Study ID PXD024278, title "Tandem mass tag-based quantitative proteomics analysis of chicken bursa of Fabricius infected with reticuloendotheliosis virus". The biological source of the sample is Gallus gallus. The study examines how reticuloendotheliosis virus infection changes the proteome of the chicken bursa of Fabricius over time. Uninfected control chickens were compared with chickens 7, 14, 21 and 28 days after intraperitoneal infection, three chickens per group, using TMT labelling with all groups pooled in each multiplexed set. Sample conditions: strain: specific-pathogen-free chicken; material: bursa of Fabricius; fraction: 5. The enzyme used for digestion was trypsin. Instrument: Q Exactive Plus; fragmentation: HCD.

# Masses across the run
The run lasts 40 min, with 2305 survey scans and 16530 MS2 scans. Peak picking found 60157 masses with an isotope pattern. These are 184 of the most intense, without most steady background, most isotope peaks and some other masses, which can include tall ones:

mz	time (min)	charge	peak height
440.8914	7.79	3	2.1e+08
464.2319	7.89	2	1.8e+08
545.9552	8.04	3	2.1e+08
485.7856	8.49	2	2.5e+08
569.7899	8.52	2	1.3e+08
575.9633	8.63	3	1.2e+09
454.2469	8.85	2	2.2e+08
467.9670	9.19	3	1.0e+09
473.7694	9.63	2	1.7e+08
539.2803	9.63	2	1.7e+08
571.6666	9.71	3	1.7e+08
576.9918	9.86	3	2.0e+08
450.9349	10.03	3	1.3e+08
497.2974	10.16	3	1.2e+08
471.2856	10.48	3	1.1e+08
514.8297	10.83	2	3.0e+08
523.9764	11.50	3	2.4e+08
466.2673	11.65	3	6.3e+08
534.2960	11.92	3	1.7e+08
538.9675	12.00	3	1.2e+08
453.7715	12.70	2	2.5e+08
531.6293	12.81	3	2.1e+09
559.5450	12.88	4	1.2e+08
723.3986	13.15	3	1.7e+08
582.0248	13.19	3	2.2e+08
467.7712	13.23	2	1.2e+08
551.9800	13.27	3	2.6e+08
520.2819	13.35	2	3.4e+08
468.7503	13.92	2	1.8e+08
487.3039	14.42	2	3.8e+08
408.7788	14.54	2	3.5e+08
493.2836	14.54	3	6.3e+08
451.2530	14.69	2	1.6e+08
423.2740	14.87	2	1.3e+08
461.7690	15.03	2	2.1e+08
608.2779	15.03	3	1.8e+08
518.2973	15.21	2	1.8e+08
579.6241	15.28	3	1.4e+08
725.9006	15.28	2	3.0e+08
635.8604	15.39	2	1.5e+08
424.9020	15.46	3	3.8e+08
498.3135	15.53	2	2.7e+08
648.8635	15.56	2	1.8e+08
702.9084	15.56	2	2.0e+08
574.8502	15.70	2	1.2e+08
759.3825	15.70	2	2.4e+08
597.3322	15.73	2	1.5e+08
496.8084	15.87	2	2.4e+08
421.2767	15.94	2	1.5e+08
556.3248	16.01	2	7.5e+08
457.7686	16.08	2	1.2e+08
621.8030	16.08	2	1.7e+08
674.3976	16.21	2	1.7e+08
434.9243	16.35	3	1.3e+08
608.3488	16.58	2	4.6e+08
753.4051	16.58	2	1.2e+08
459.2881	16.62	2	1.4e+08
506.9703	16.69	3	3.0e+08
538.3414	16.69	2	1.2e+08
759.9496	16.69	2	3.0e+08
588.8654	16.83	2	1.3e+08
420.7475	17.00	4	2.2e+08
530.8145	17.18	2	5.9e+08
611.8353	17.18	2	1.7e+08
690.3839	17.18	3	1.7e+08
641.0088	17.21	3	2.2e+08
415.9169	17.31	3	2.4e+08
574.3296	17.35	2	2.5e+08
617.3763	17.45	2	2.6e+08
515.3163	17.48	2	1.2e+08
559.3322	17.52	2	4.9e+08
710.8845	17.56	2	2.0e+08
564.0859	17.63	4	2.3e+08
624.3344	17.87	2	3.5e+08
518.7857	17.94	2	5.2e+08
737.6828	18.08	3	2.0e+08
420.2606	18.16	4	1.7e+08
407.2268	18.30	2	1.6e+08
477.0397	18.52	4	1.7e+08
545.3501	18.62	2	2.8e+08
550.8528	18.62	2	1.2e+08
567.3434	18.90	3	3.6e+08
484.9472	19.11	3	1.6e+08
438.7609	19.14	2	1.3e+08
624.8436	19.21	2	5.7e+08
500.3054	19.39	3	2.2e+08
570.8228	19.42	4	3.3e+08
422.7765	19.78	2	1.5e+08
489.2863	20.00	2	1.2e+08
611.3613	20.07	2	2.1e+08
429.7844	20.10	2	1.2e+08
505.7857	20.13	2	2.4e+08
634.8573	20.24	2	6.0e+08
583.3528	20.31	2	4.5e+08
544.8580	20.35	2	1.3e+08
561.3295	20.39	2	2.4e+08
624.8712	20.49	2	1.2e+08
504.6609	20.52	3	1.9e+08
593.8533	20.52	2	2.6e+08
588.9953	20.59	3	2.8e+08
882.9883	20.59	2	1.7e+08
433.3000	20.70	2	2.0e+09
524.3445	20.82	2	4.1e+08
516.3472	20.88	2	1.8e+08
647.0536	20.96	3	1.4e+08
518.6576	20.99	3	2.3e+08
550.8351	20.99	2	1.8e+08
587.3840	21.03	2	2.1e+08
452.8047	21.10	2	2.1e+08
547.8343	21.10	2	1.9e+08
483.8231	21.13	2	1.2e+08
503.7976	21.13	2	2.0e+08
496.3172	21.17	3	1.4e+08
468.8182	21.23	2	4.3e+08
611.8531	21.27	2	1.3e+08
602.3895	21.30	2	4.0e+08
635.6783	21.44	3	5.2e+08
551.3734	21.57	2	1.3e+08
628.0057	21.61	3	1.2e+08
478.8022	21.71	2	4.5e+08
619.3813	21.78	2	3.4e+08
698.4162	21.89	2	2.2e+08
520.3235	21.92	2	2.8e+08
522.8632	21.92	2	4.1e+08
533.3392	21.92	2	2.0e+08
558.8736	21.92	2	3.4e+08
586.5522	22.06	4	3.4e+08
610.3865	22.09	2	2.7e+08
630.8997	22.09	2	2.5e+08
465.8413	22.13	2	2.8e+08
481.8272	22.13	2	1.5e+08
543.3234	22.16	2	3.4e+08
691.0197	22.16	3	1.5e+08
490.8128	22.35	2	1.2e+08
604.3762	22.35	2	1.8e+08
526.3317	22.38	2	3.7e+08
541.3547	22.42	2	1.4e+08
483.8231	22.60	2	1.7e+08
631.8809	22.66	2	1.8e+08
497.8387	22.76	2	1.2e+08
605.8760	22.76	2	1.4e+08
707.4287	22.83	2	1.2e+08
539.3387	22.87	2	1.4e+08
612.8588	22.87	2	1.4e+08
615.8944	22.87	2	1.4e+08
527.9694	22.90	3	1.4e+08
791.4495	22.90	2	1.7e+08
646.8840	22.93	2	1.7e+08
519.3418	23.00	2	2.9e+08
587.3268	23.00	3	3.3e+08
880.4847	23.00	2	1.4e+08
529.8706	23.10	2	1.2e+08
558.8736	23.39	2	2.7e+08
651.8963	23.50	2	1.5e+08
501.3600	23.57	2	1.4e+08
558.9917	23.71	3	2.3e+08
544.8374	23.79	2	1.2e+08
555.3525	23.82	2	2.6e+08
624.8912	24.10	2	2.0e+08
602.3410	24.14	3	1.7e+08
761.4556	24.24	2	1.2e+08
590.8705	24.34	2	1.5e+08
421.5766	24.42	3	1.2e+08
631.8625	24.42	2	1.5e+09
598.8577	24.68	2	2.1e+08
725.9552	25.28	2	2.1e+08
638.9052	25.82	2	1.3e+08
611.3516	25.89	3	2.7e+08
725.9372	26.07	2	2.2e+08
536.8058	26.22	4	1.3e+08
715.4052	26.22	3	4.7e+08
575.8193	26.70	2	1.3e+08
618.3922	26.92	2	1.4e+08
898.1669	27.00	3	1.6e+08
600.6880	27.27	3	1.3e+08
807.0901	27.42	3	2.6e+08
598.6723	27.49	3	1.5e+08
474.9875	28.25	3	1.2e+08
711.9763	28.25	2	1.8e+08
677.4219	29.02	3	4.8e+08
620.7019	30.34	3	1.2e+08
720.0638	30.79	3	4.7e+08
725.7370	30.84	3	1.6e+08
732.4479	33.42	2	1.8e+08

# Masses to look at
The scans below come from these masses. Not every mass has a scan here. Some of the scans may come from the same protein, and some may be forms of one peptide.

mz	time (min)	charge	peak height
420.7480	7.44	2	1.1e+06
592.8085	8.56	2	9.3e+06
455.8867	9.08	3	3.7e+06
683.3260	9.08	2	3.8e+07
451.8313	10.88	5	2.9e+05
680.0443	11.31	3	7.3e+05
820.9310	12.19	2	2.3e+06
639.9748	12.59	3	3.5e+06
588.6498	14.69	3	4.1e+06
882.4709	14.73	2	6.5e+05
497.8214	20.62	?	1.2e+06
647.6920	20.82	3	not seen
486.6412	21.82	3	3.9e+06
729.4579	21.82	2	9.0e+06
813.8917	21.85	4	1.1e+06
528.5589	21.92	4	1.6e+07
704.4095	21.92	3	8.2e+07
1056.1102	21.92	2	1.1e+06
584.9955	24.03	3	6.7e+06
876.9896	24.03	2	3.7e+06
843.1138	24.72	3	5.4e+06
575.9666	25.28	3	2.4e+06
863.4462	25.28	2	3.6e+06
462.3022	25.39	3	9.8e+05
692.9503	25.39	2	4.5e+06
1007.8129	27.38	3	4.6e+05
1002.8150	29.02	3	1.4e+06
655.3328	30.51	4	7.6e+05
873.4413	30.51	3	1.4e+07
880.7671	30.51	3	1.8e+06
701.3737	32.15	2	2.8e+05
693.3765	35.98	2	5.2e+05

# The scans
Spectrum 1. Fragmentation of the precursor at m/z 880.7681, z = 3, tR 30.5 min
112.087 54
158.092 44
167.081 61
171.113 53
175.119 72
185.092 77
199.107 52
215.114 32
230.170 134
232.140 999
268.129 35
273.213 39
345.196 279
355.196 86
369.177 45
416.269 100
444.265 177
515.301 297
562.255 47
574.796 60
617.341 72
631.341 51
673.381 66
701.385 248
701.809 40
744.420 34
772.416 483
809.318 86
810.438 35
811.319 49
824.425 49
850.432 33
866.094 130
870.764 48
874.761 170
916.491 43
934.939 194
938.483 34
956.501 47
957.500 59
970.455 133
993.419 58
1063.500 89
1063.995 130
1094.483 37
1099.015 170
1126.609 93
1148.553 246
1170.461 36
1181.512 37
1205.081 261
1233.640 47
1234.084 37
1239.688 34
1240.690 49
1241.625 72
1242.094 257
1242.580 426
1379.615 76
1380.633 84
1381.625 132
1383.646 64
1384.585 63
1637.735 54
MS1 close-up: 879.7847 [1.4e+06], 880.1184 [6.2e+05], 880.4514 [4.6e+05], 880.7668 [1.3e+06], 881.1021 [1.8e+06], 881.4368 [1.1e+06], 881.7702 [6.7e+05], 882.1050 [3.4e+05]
Best match: unknown

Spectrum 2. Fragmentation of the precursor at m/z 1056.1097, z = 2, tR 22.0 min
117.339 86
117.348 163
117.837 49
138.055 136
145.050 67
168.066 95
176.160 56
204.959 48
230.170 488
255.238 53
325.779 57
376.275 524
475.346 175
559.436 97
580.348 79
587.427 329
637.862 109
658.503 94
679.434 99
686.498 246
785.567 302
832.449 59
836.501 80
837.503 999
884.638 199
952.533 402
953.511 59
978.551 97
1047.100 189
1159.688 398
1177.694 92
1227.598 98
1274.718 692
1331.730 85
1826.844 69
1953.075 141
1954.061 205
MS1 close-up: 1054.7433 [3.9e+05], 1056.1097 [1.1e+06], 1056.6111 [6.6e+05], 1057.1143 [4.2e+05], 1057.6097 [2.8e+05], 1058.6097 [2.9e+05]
Best match: (tmt)-K(tmt)VVVC(cam)DN(deam)GTGFVK(tmt)
Est. probability: 0.99
Other contenders: none
Interpreted peaks:
y1	376.28
y2	475.35
y4	679.43
y6	837.50
y7	952.53
y9	1227.60
b1	587.43
b2	686.50
b3	785.57
b4	884.64
b6	1159.69
b6++	580.35
b7	1274.72
b7++	637.86
b8	1331.73
a1	559.44
a2	658.50
prec-H2O++	1047.10
whole tag	230.17

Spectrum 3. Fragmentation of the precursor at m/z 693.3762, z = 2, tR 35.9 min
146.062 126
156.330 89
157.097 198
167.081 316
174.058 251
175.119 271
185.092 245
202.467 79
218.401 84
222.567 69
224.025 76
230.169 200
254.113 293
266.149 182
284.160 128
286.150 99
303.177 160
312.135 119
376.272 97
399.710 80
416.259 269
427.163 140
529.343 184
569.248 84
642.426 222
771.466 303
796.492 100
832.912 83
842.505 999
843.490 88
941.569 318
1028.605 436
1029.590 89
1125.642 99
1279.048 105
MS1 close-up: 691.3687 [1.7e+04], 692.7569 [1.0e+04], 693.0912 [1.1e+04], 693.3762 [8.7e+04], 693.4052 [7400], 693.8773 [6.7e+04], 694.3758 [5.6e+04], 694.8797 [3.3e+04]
Best match: (ac)-MSPSVAELLLQR
Est. probability: 0.99
Other contenders: none
Interpreted peaks:
y1	175.12
y2	303.18
y3	416.26
y4	529.34
y5	642.43
y6	771.47
y7	842.51
y8	941.57
y9	1028.61
b1	174.06
y2-NH3	286.15
b4-H2O	427.16
a1	146.06
int SP-CO	157.10
int SP-H2O	167.08
int SP	185.09
int PSV-H2O	266.15
int PSV	284.16

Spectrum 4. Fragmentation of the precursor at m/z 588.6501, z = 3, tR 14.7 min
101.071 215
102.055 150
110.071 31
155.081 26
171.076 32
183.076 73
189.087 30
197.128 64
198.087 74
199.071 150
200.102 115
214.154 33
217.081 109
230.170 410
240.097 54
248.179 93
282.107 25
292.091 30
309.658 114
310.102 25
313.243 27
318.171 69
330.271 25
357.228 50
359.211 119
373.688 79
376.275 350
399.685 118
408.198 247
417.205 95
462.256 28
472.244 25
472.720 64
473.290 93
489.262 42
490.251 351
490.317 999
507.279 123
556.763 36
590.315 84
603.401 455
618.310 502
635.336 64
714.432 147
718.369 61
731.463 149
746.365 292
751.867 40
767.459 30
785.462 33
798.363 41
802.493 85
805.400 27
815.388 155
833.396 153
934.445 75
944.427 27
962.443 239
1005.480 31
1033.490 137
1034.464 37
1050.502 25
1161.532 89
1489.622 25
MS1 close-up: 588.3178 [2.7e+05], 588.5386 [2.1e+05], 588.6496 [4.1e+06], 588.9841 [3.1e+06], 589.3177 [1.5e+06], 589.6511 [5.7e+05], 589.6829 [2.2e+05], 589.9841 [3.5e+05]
Best match: (tmt)-EMQQSEAQINK(tmt)
Est. probability: 0.99
Other contenders: none
Interpreted peaks:
y1	376.28
y2	490.32
y3	603.40
y4	731.46
y5	802.49
b1	359.21
b2	490.25
b3	618.31
b4	746.37
b5	833.40
b6	962.44
b7	1033.49
b8	1161.53
y2-NH3	473.29
y4-NH3	714.43
y5-NH3	785.46
b2-H2O	472.24
b5-H2O	815.39
b6-H2O	944.43
a2	462.26
a3	590.32
a4	718.37
a5	805.40
a6	934.45
a7	1005.48
int SE-CO	189.09
int SE-H2O	199.07
int AQ	200.10
int SE	217.08
imm. Q	101.07
imm. E	102.06
whole tag	230.17

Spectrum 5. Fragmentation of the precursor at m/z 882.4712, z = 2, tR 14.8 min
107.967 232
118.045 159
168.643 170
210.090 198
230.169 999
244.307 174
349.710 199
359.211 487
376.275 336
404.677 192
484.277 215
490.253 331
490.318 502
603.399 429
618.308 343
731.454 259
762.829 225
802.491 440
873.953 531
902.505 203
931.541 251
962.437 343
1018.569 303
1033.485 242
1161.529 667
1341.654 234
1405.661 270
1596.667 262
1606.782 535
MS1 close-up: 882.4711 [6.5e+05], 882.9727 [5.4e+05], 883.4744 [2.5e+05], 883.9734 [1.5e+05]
Same neutral mass as scan 4, at another charge and at about the same time. Shared peaks include scan 4's b6, b7, b8, y1, y2, y3, y4 and y5.
Best match: (tmt)-EMQQSEAQINK(tmt)
Est. probability: 0.99
Other contenders: none
Interpreted peaks:
y1	376.28
y2	490.32
y3	603.40
y4	731.45
y5	802.49
y6	931.54
y7	1018.57
b1	359.21
b2	490.25
b3	618.31
b6	962.44
b7	1033.49
b8	1161.53
prec-NH3++	873.95
whole tag	230.17

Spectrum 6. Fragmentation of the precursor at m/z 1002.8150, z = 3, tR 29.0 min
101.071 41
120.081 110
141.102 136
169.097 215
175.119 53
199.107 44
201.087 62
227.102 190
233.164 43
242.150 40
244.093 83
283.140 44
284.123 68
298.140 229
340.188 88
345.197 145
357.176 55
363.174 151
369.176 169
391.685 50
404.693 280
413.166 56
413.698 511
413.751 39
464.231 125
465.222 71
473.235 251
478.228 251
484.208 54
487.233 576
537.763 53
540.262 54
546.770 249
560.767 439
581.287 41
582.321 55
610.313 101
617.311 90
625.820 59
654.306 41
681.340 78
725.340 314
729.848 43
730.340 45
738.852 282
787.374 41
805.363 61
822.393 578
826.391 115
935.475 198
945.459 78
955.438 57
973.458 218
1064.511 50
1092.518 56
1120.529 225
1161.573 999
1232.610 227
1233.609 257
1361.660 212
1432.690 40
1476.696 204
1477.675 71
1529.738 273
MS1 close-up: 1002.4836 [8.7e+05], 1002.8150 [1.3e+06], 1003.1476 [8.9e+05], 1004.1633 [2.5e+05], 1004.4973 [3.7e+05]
Best match: (tmt)-DQHDTFFLQDPAEAPELPANYMAR at M+1
Est. probability: 0.99
Other contenders: none
Interpreted peaks:
y1	175.12
y4	540.26
y5	654.31
y7	822.39
y8	935.48
y9	1064.51
y10	1161.57
y10++	581.29
y11	1232.61
y13	1432.69
y14	1529.74
b1	345.20
b3	610.31
b4	725.34
b4++	363.17
b5	826.39
b5++	413.70
b6	973.46
b6++	487.23
b7	1120.53
b7++	560.77
b8	1233.61
b8++	617.31
b9	1361.66
b9++	681.34
b10	1476.70
b10++	738.85
b11++	787.37
b17++	1092.52
y7-NH3	805.36
b5-H2O++	404.69
b6-H2O	955.44
b6-H2O++	478.23
b10-H2O++	729.85
b10-NH3++	730.34
a3	582.32
a6	945.46
int PA-CO	141.10
int PA	169.10
int PE-CO	199.11
int AE	201.09
int PE	227.10
int LQ	242.15
int QD	244.09
int PAN	283.14
int DPA	284.12
int PAE	298.14
int PEL	340.19
int LQD	357.18
int PAEA	369.18
int DPAE	413.17
imm. Q	101.07
imm. F	120.08

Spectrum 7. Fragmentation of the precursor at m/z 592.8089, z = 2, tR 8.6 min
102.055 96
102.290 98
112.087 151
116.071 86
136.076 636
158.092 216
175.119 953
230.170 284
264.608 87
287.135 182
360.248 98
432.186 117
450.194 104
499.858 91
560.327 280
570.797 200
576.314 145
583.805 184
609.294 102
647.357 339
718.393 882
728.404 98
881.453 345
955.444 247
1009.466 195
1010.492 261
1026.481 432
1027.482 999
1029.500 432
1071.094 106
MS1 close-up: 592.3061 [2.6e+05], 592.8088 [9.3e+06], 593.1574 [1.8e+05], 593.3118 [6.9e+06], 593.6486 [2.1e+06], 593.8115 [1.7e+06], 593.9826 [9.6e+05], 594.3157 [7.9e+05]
Best match: (tmt)-GTTSAAYER
Est. probability: 0.98
Other contenders: none
Interpreted peaks:
y1	175.12
y5	609.29
b4	576.31
b5	647.36
b6	718.39
b7	881.45
b8	1010.49
y1-NH3	158.09
y2-NH3	287.14
y3-NH3	450.19
a2	360.25
prec-H2O++	583.81
imm. E	102.06
imm. R-NH3	112.09
imm. Y	136.08
whole tag	230.17

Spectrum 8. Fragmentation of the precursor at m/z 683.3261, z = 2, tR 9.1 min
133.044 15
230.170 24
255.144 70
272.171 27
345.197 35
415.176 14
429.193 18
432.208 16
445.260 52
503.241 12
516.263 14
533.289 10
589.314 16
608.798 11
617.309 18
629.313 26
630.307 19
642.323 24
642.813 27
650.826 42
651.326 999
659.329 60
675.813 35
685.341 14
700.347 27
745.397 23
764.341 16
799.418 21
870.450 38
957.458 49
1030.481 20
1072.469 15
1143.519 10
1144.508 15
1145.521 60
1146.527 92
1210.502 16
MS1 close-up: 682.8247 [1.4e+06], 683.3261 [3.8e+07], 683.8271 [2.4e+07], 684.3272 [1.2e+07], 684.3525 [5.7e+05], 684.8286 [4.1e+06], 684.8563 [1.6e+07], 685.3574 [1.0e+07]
Best match: (tmt)-DGNTM(ox)VAC(cam)PR
Est. probability: 0.90
Other contenders: none
Interpreted peaks:
y2	272.17
y3	432.21
y4	503.24
b1	345.20
b3	516.26
b4	617.31
b5	764.34
y2-NH3	255.14
y3-NH3	415.18
y6-CH4SO	685.34
y9-CH4SO	957.46
b5-CH4SO	700.35
b6-CH4SO	799.42
b7-CH4SO	870.45
b8-CH4SO	1030.48
a4	589.31
prec-CH4SO++	651.33
imm. C(cam)	133.04
whole tag	230.17

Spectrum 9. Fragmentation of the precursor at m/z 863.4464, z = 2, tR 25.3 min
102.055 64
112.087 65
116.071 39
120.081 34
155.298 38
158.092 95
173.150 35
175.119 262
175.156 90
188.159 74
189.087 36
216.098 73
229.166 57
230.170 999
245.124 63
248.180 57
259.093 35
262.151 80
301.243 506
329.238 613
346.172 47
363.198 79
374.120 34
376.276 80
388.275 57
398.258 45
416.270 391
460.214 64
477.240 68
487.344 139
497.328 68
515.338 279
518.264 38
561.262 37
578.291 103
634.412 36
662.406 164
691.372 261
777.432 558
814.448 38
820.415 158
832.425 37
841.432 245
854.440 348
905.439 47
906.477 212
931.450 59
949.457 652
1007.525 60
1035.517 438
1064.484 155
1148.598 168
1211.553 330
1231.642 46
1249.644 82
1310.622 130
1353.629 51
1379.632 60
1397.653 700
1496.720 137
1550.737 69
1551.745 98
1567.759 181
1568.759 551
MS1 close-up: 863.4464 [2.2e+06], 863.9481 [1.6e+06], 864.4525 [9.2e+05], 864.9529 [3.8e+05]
Best match: (tmt)-VSVFDEELTNTSR
Est. probability: 0.99
Other contenders: none
Interpreted peaks:
y1	175.12
y2	262.15
y3	363.20
y4	477.24
y5	578.29
y6	691.37
y7	820.42
y8	949.46
y9	1064.48
y10	1211.55
y11	1310.62
y12	1397.65
b1	329.24
b2	416.27
b3	515.34
b4	662.41
b5	777.43
b6	906.48
b7	1035.52
b8	1148.60
b9	1249.64
y1-NH3	158.09
y2-NH3	245.12
y3-NH3	346.17
y4-NH3	460.21
y5-NH3	561.26
y8-H2O	931.45
y12-H2O	1379.63
b2-H2O	398.26
b3-H2O	497.33
b9-H2O	1231.64
a1	301.24
a2	388.28
a3	487.34
a4	634.41
a7	1007.53
prec-H2O++	854.44
int TS	189.09
int TN	216.10
int EE	259.09
int DEE	374.12
imm. E	102.06
imm. R-NH3	112.09
imm. F	120.08
whole tag	230.17

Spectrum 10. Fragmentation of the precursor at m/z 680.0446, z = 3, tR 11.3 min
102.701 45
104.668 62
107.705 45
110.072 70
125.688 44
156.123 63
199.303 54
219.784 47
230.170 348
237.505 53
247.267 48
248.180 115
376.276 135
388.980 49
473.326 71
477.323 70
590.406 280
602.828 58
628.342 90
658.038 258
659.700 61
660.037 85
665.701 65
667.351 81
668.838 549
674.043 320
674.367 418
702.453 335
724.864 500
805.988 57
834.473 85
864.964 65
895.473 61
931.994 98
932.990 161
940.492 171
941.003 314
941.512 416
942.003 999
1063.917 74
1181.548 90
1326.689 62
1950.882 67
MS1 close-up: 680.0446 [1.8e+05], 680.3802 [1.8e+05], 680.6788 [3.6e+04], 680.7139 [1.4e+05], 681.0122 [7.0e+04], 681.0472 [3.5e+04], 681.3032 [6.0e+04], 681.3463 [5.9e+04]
Best match: (tmt)-K(tmt)N(deam)GRC(cam)EEDITK(tmt)
Est. probability: 0.99
Other contenders: none
Interpreted peaks:
y1	376.28
y2	477.32
y3	590.41
y5	834.47
y9++	668.84
b2	702.45
b6++	602.83
b7++	667.35
b8++	724.86
prec-H2O+++	674.04
prec-NH3+++	674.37
whole tag	230.17

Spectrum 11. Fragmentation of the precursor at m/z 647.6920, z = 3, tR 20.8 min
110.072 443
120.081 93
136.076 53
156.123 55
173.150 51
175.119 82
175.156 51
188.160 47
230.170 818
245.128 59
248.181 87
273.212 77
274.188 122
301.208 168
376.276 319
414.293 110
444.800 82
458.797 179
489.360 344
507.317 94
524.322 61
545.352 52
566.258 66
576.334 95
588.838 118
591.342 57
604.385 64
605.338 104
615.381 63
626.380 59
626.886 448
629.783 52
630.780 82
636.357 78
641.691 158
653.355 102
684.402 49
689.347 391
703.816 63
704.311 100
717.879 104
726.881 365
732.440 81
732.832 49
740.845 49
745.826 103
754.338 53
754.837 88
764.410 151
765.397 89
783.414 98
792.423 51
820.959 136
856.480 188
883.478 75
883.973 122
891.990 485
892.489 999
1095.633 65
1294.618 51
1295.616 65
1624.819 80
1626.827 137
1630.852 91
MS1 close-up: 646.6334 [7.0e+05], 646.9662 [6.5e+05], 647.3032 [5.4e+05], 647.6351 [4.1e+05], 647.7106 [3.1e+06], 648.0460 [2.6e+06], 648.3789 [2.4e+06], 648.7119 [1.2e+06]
Best match: (tmt)-K(tmt)LSEMEEEMK(tmt)
Est. probability: 0.90
Other contenders: none
Interpreted peaks:
y1	376.28
y2	507.32
y3	636.36
y4	765.40
b4++	458.80
b5++	524.32
b6++	588.84
b7++	653.36
b8++	717.88
prec-H2O+++	641.69
whole tag	230.17

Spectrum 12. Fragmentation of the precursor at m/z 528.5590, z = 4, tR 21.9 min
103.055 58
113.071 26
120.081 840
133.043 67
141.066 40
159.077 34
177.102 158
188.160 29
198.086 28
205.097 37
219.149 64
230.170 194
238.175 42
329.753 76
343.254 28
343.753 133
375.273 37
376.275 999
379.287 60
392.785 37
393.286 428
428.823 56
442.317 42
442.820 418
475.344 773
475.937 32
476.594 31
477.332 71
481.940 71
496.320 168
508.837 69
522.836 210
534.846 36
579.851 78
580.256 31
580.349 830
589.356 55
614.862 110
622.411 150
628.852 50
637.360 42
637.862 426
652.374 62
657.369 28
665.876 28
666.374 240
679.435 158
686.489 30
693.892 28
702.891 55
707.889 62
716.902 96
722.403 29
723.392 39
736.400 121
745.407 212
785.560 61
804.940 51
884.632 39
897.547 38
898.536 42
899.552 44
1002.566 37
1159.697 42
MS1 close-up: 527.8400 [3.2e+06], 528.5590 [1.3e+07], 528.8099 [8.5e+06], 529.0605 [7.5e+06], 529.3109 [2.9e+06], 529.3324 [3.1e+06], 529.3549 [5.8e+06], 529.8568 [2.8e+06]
The same neutral mass as scan 2, in a different charge state and at about the same time. The peaks in common include scan 2's b3, b4, b6, b6++, b7++, y1, y2 and y4.
Best match: (tmt)-K(tmt)VVVC(cam)DN(deam)GTGFVK(tmt)
Est. probability: 0.98
Other contenders: none
Interpreted peaks:
y1	376.28
y2	475.34
y2++	238.18
y3	622.41
y4	679.44
b2	686.49
b2++	343.75
b3	785.56
b3++	393.29
b4	884.63
b4++	442.82
b5++	522.84
b6	1159.70
b6++	580.35
b7++	637.86
b8++	666.37
b9++	716.90
b10++	745.41
b7-H2O++	628.85
b8-H2O++	657.37
b9-H2O++	707.89
b10-H2O++	736.40
int GT-H2O	141.07
int GT	159.08
int GF-CO	177.10
int GF	205.10
imm. F	120.08
imm. C(cam)	133.04
whole tag	230.17

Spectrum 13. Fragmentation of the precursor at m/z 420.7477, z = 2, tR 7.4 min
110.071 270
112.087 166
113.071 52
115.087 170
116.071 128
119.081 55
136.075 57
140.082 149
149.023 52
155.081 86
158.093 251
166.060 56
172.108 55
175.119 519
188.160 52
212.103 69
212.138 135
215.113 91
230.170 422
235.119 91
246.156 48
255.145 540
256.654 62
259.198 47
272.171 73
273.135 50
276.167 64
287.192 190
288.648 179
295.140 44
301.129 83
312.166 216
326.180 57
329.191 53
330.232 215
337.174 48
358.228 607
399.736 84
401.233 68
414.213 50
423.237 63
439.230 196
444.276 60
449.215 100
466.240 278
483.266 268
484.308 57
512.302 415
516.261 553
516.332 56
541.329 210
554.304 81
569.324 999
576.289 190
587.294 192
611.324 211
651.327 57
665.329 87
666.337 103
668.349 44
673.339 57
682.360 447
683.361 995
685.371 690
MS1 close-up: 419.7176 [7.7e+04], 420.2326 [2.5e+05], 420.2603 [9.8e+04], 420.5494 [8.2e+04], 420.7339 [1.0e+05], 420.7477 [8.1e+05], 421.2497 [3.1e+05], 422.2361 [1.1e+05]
Best match: (tmt)-GAPGGPR
Est. probability: 0.95
Other contenders: none
Interpreted peaks:
y1	175.12
y2	272.17
y3	329.19
y5	483.27
y6	554.30
b1	287.19
b2	358.23
b4	512.30
b5	569.32
y1-NH3	158.09
y2-NH3	255.15
y3-NH3	312.17
y5-NH3	466.24
a1	259.20
a2	330.23
a4	484.31
a5	541.33
int PGG	212.10
imm. R-NH3	112.09
whole tag	230.17

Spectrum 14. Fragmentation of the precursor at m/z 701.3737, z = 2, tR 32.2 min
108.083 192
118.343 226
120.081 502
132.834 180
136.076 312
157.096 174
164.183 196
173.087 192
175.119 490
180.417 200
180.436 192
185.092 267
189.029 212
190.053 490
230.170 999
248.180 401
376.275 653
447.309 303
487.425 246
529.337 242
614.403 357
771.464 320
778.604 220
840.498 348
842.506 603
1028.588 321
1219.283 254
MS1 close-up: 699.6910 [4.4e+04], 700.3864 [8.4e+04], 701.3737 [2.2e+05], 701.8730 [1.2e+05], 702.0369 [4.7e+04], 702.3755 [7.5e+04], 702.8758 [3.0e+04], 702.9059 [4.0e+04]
Compared with scan 3, the neutral mass is about 15.99 Da heavier. Recurring here: that scan's y1, y4, y6 and y7. Moved by the same mass: that scan's b1 to 190.05.
Best match: (ac)-M(ox)SPSVAELLLQR
Est. probability: 0.90
Other contenders: none
Interpreted peaks:
y1	175.12
y4	529.34
y6	771.46
y7	842.51
b1	190.05

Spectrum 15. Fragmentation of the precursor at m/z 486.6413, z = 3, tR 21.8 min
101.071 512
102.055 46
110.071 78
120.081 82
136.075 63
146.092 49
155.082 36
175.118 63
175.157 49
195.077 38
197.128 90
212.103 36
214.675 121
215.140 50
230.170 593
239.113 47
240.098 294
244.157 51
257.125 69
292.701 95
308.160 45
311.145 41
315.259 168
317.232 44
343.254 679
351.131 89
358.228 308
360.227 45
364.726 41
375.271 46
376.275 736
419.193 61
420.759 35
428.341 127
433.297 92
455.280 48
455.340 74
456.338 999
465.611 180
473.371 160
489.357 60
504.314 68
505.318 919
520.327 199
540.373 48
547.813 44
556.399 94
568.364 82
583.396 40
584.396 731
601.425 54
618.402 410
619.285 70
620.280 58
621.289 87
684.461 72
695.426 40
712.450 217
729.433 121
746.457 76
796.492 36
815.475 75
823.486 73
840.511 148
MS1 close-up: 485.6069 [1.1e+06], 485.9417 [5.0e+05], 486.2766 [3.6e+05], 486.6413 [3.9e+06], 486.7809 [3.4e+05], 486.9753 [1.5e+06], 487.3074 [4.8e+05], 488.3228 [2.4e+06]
Best match: (tmt)-LIQQQLEK(tmt)
Est. probability: 0.99
Other contenders: none
Interpreted peaks:
y1	376.28
y2	505.32
y3	618.40
y4	746.46
b1	343.25
b2	456.34
b3	584.40
b4	712.45
b5	840.51
y2-H2O++	244.16
y4-NH3	729.43
y4-H2O++	364.73
b4-NH3	695.43
b5-NH3	823.49
a1	315.26
a2	428.34
a3	556.40
a4	684.46
int QQ	257.13
imm. Q	101.07
imm. E	102.06
whole tag	230.17

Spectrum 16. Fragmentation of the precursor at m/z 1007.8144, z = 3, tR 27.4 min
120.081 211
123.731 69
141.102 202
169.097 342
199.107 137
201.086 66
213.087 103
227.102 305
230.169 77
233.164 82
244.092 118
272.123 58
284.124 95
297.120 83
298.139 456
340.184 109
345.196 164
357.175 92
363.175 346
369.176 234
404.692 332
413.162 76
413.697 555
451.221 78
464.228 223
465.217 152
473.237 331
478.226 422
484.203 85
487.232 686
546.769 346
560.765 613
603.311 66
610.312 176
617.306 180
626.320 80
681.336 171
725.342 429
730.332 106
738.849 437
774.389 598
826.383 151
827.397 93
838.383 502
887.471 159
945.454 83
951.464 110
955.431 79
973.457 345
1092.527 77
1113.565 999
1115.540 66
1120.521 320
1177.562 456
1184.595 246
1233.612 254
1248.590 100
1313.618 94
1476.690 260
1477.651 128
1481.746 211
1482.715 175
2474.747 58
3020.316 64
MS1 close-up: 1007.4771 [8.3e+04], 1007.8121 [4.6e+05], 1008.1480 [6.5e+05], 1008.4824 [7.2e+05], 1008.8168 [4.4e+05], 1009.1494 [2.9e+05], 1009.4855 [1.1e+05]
Best match: (tmt)-DQHDTFFLQDPAEAPELPANYM(ox)AR
Est. probability: 0.99
Other contenders: none
Interpreted peaks:
y7	838.38
y8	951.46
y10	1177.56
y11	1248.59
b1	345.20
b3	610.31
b4	725.34
b4++	363.18
b5	826.38
b5++	413.70
b6	973.46
b6++	487.23
b7	1120.52
b7++	560.77
b8	1233.61
b8++	617.31
b9++	681.34
b10	1476.69
b10++	738.85
b17++	1092.53
y7-CH4SO	774.39
y8-CH4SO	887.47
y10-CH4SO	1113.57
y11-CH4SO	1184.60
b5-H2O++	404.69
b6-H2O++	478.23
b10-NH3++	730.33
a6	945.45
int PA-CO	141.10
int PA	169.10
int PE-CO	199.11
int AE	201.09
int DP	213.09
int PE	227.10
int QD	244.09
int AEA	272.12
int DPA	284.12
int PAE	298.14
int PEL	340.18
int LQD	357.18
int PAEA	369.18
int DPAE	413.16
imm. F	120.08
whole tag	230.17

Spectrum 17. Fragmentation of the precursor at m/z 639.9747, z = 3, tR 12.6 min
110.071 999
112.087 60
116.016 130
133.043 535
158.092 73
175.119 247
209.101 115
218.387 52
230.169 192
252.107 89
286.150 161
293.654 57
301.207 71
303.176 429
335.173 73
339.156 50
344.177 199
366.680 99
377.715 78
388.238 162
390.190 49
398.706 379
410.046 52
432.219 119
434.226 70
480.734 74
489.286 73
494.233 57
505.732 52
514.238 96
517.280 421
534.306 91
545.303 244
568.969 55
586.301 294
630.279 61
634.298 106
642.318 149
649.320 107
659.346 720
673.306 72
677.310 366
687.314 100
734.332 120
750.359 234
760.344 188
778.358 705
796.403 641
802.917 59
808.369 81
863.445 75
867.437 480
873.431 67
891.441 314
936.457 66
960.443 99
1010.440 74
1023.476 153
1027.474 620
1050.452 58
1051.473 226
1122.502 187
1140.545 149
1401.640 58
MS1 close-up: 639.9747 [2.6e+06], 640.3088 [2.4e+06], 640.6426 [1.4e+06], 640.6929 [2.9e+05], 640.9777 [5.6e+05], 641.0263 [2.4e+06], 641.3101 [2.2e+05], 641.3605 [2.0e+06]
Best match: (tmt)-ASEC(cam)TLC(cam)AHNLEQR
Est. probability: 0.99
Other contenders: none
Interpreted peaks:
y1	175.12
y2	303.18
y3	432.22
y4	545.30
y5	659.35
y6	796.40
y6++	398.71
y7	867.44
y7++	434.23
y8	1027.47
y8++	514.24
y9	1140.55
y11	1401.64
b1	301.21
b2	388.24
b3	517.28
b4	677.31
b5	778.36
b6	891.44
b7	1051.47
b8	1122.50
b10++	687.31
b12++	808.37
y1-NH3	158.09
y2-NH3	286.15
y5-NH3	642.32
y6-NH3++	390.19
y8-NH3	1010.44
b5-H2O	760.34
b6-H2O	873.43
a3	489.29
a4	649.32
a5	750.36
a6	863.45
a7	1023.48
prec-NH3+++	634.30
int AH	209.10
int HN	252.11
int HNLE	494.23
imm. H	110.07
imm. R-NH3	112.09
imm. C(cam)	133.04
whole tag	230.17

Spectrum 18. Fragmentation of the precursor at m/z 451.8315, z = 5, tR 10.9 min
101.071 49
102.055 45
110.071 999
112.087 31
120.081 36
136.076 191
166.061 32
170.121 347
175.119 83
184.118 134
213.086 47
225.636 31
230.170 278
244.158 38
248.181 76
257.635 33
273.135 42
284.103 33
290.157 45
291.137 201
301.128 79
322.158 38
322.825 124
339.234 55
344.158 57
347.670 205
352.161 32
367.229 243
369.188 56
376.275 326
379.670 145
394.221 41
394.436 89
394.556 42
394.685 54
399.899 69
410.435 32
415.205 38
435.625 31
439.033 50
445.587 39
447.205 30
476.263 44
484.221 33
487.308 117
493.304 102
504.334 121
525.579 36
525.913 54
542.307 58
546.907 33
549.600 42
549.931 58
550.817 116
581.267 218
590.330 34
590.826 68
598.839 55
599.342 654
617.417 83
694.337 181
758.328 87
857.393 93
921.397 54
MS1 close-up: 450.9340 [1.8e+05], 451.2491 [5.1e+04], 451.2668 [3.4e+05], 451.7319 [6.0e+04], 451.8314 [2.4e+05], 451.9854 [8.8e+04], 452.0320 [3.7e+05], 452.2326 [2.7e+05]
Best match: (tmt)-HM(ox)EDYHPDRPDIQK(tmt)
Est. probability: 0.99
Other contenders: none
Interpreted peaks:
y1	376.28
y2	504.33
y3	617.42
y6++	493.30
y7++	550.82
y8++	599.34
y8+++	399.90
y9+++	445.59
b1	367.23
b1++	184.12
b2++	257.64
b3++	322.16
b4	758.33
b4++	379.67
b5	921.40
b11+++	546.91
y2-NH3	487.31
y2-NH3++	244.16
y7-NH3++	542.31
y8-NH3++	590.83
b4-CH4SO	694.34
b5-CH4SO	857.39
a1	339.23
prec-CH4SO^5	439.03
int PD	213.09
int YH-CO	273.14
int YH	301.13
int PDR	369.19
int PDRPD	581.27
imm. Q	101.07
imm. E	102.06
imm. H	110.07
imm. R-NH3	112.09
imm. Y	136.08
whole tag	230.17

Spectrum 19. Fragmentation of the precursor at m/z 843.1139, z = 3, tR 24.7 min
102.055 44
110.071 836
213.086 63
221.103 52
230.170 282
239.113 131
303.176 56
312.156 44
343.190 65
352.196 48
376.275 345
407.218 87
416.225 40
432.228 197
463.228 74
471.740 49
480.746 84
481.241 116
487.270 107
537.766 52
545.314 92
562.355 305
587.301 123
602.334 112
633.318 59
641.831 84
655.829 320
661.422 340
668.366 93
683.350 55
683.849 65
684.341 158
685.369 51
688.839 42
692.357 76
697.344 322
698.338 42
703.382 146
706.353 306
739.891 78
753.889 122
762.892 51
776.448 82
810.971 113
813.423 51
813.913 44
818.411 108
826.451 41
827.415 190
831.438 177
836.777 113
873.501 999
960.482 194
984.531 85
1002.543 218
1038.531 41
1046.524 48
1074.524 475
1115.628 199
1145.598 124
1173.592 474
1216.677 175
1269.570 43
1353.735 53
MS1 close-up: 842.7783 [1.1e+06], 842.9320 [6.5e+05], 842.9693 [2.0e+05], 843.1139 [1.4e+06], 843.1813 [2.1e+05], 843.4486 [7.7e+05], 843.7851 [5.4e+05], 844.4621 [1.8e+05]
Best match: (tmt)-SDLGTQENVHTLEPDVWK(tmt) at M+1
Est. probability: 0.99
Other contenders: none
Interpreted peaks:
y1	376.28
y2	562.36
y3	661.42
y4	776.45
y5	873.50
y6	1002.54
y7	1115.63
y8	1216.68
y9	1353.74
b2	432.23
b3	545.31
b4	602.33
b5	703.38
b6	831.44
b7	960.48
b8	1074.52
b9	1173.59
b10++	655.83
b11++	706.35
b12++	762.89
b13++	827.42
y6-H2O	984.53
y9-H2O++	668.37
b5-H2O	685.37
b6-H2O	813.42
b11-H2O++	697.34
b12-H2O++	753.89
b13-H2O++	818.41
a8	1046.52
a9	1145.60
prec-H2O+++	836.78
int PD	213.09
int HT-H2O	221.10
int HT	239.11
int PDV	312.16
int HTL	352.20
int HTLE	481.24
imm. E	102.06
imm. H	110.07
whole tag	230.17

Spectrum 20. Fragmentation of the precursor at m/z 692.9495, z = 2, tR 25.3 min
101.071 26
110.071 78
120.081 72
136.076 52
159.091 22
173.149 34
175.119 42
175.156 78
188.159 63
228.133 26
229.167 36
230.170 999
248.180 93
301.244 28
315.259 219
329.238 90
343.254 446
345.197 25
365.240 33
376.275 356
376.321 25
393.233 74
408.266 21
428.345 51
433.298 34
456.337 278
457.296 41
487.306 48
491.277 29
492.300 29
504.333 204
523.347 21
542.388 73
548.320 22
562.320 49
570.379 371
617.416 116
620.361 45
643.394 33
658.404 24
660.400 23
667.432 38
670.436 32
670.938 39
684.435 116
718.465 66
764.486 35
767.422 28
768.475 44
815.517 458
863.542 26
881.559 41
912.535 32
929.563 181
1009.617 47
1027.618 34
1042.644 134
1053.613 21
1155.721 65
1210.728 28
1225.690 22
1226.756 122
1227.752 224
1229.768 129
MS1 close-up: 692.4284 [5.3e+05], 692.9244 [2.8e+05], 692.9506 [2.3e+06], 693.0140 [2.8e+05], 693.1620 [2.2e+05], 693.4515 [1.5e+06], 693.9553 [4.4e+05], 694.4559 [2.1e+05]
Best match: (tmt)-LLNPTLQK(tmt)
Est. probability: 0.99
Other contenders: none
Interpreted peaks:
y1	376.28
y2	504.33
y3	617.42
y4	718.47
y5	815.52
y5++	408.27
y6	929.56
y7	1042.64
b1	343.25
b2	456.34
b3	570.38
b4	667.43
b5	768.48
b6	881.56
b7	1009.62
y2-NH3	487.31
y6-NH3	912.54
a1	315.26
a2	428.35
a3	542.39
prec-NH3++	684.44
int LN	228.13
imm. Q	101.07
whole tag	230.17

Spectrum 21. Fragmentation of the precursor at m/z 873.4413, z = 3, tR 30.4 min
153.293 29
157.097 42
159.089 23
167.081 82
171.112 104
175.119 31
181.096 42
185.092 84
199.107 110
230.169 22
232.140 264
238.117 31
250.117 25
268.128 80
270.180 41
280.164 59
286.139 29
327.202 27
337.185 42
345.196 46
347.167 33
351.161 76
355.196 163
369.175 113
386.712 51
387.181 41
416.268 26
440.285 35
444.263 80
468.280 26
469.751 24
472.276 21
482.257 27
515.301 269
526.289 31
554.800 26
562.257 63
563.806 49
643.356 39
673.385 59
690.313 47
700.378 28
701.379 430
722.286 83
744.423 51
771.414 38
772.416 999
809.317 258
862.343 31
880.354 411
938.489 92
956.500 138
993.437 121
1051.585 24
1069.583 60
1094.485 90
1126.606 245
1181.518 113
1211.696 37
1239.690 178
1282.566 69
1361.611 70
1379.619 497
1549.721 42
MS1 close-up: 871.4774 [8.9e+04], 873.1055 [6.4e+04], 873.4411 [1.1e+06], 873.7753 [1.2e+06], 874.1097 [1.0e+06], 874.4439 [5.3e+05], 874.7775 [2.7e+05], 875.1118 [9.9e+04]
Best match: (tmt)-DVAWAPSIGLPTSTIASC(cam)SQDGR
Est. probability: 0.99
Other contenders: none
Interpreted peaks:
y1	175.12
y2	232.14
y3	347.17
y4++	238.12
y5	562.26
y6	722.29
y7	809.32
y8	880.35
y9	993.44
y10	1094.49
y11	1181.52
y12	1282.57
y13	1379.62
y13++	690.31
y15	1549.72
b1	345.20
b2	444.26
b3	515.30
b4	701.38
b5	772.42
b7	956.50
b8	1069.58
b9	1126.61
b10	1239.69
y8-H2O	862.34
y13-H2O	1361.61
b7-H2O	938.49
a2	416.27
a4	673.39
a5	744.42
a10	1211.70
int PS-CO	157.10
int PS-H2O	167.08
int VA	171.11
int PT-H2O	181.10
int PS	185.09
int PT	199.11
int PTS-H2O	268.13
int PTS	286.14
int PSIG	355.20
int PSIGL	468.28
imm. W	159.09
whole tag	230.17

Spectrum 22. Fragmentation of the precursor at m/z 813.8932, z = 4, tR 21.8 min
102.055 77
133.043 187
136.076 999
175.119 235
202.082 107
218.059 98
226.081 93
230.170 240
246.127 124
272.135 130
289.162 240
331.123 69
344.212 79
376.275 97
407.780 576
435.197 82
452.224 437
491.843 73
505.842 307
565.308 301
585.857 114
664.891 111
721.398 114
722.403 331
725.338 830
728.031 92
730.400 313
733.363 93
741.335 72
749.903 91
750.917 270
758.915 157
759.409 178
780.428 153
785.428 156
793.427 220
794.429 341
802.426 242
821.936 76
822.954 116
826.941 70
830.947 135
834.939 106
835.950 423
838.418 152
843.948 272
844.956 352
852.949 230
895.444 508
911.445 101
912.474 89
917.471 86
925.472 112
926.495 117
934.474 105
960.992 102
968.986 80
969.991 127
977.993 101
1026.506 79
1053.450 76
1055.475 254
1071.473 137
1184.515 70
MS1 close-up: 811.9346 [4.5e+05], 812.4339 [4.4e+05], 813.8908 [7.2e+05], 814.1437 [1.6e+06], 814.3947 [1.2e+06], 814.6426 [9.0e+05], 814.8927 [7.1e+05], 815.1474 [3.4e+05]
Best match: no reliable match

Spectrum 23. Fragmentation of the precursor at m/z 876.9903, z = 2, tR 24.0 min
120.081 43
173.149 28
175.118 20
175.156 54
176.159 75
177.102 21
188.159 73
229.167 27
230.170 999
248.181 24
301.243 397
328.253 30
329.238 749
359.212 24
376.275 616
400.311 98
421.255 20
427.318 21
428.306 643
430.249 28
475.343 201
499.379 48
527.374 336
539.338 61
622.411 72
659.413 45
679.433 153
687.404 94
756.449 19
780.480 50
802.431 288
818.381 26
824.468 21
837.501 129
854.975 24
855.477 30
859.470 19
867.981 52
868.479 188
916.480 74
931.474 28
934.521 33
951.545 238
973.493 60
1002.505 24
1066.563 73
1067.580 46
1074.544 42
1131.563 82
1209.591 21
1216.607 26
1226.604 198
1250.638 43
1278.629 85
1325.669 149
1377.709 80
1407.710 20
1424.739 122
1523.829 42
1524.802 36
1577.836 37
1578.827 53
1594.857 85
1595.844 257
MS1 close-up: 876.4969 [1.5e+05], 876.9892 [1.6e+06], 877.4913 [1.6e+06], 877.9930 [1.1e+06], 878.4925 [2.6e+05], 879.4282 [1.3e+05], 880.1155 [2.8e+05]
Against scan 2, this peptide measures about 358.24 Da lighter. Shared peaks include scan 2's y1, y2, y4 and y6. Shifted by that mass: scan 2's b7 to 916.48 (b6 here), b8 to 973.49 (b7 here).
Best match: (tmt)-VVVC(cam)DNGTGFVK(tmt)
Est. probability: 0.99
Other contenders: none
Interpreted peaks:
y1	376.28
y2	475.34
y3	622.41
y4	679.43
y5	780.48
y6	837.50
y7	951.55
y8	1066.56
y9	1226.60
y10	1325.67
y11	1424.74
b1	329.24
b2	428.31
b3	527.37
b4	687.40
b5	802.43
b6	916.48
b7	973.49
b8	1074.54
b9	1131.56
b10	1278.63
b11	1377.71
y7-NH3	934.52
y11-NH3	1407.71
a1	301.24
a2	400.31
a3	499.38
a4	659.41
a10	1250.64
prec-H2O++	867.98
prec-NH3++	868.48
imm. F	120.08
whole tag	230.17
Probably mixed in: (tmt)-EAVC(cam)EIAVDYK(tmt) (2+, m/z 877.97): b2 430.25, y2 539.34, y5 824.47, b6 931.47, b7 1002.51, b9 1216.61

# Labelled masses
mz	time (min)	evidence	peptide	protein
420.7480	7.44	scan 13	(tmt)-GAPGGPR	FARSA
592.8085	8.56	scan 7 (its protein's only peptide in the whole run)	(tmt)-GTTSAAYER	LMBRD1 (rests on one peptide)
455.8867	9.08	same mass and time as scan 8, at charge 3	(tmt)-DGNTM(ox)VAC(cam)PR	SPINK5
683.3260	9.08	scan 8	(tmt)-DGNTM(ox)VAC(cam)PR	SPINK5
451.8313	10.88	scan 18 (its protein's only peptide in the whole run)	(tmt)-HM(ox)EDYHPDRPDIQK(tmt)	ARHGEF7 (rests on one peptide)
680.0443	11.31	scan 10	(tmt)-K(tmt)N(deam)GRC(cam)EEDITK(tmt)	SPINK5
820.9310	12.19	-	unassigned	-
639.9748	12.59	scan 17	(tmt)-ASEC(cam)TLC(cam)AHNLEQR	SPINK5
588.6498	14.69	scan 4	(tmt)-EMQQSEAQINK(tmt)	DDX27
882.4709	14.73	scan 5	(tmt)-EMQQSEAQINK(tmt)	DDX27
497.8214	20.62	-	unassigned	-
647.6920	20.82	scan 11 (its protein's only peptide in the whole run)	(tmt)-K(tmt)LSEMEEEMK(tmt)	PPP1R12B (rests on one peptide)
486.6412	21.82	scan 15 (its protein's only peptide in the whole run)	(tmt)-LIQQQLEK(tmt)	Signal recognition particle receptor subunit beta (Q5ZJA5) (rests on one peptide)
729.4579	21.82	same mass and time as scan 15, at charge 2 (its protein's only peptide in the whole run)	(tmt)-LIQQQLEK(tmt)	Signal recognition particle receptor subunit beta (Q5ZJA5) (rests on one peptide)
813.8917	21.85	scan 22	unassigned	-
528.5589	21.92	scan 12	(tmt)-K(tmt)VVVC(cam)DN(deam)GTGFVK(tmt)	ACTR2
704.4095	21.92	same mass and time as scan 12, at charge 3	(tmt)-K(tmt)VVVC(cam)DN(deam)GTGFVK(tmt)	ACTR2
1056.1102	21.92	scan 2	(tmt)-K(tmt)VVVC(cam)DN(deam)GTGFVK(tmt)	ACTR2
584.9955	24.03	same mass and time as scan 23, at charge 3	(tmt)-VVVC(cam)DNGTGFVK(tmt)	ACTR2
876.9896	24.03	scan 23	(tmt)-VVVC(cam)DNGTGFVK(tmt)	ACTR2
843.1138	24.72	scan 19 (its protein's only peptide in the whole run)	(tmt)-SDLGTQENVHTLEPDVWK(tmt) at M+1	PITPNA (rests on one peptide)
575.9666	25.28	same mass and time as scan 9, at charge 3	(tmt)-VSVFDEELTNTSR	DDX27
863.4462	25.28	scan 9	(tmt)-VSVFDEELTNTSR	DDX27
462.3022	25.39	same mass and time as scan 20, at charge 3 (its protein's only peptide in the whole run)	(tmt)-LLNPTLQK(tmt)	XPO5 (rests on one peptide)
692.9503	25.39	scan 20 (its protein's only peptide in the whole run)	(tmt)-LLNPTLQK(tmt)	XPO5 (rests on one peptide)
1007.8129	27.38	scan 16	(tmt)-DQHDTFFLQDPAEAPELPANYM(ox)AR	FARSA
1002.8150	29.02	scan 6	(tmt)-DQHDTFFLQDPAEAPELPANYMAR at M+1	FARSA
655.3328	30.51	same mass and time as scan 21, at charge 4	(tmt)-DVAWAPSIGLPTSTIASC(cam)SQDGR	SEC13
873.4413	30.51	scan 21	(tmt)-DVAWAPSIGLPTSTIASC(cam)SQDGR	SEC13
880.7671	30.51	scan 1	unassigned	-
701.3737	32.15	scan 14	(ac)-M(ox)SPSVAELLLQR	FARSA
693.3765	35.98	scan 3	(ac)-MSPSVAELLLQR	FARSA

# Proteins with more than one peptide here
- Scans 2, 12 and 23: 2 peptides of Actin-related protein 2 (ACTR2, P53488). These scans cover residues 7-19 of its 394 residues.
- Scans 3, 6, 13, 14 and 16: 3 peptides of Phenylalanine--tRNA ligase alpha subunit (FARSA, Q5ZJQ2). These scans cover residues 1-12, 121-127 and 275-298 of its 443 residues.
- Scans 4, 5 and 9: 2 peptides of Probable ATP-dependent RNA helicase DDX27 (DDX27, A0A8V0YNF9). These scans cover residues 610-620 and 734-746 of its 784 residues.
- Scans 8, 10 and 17: 3 peptides of Ovoinhibitor (SPINK5, P10184). These scans cover residues 148-157, 434-447 and 454-464 of its 517 residues.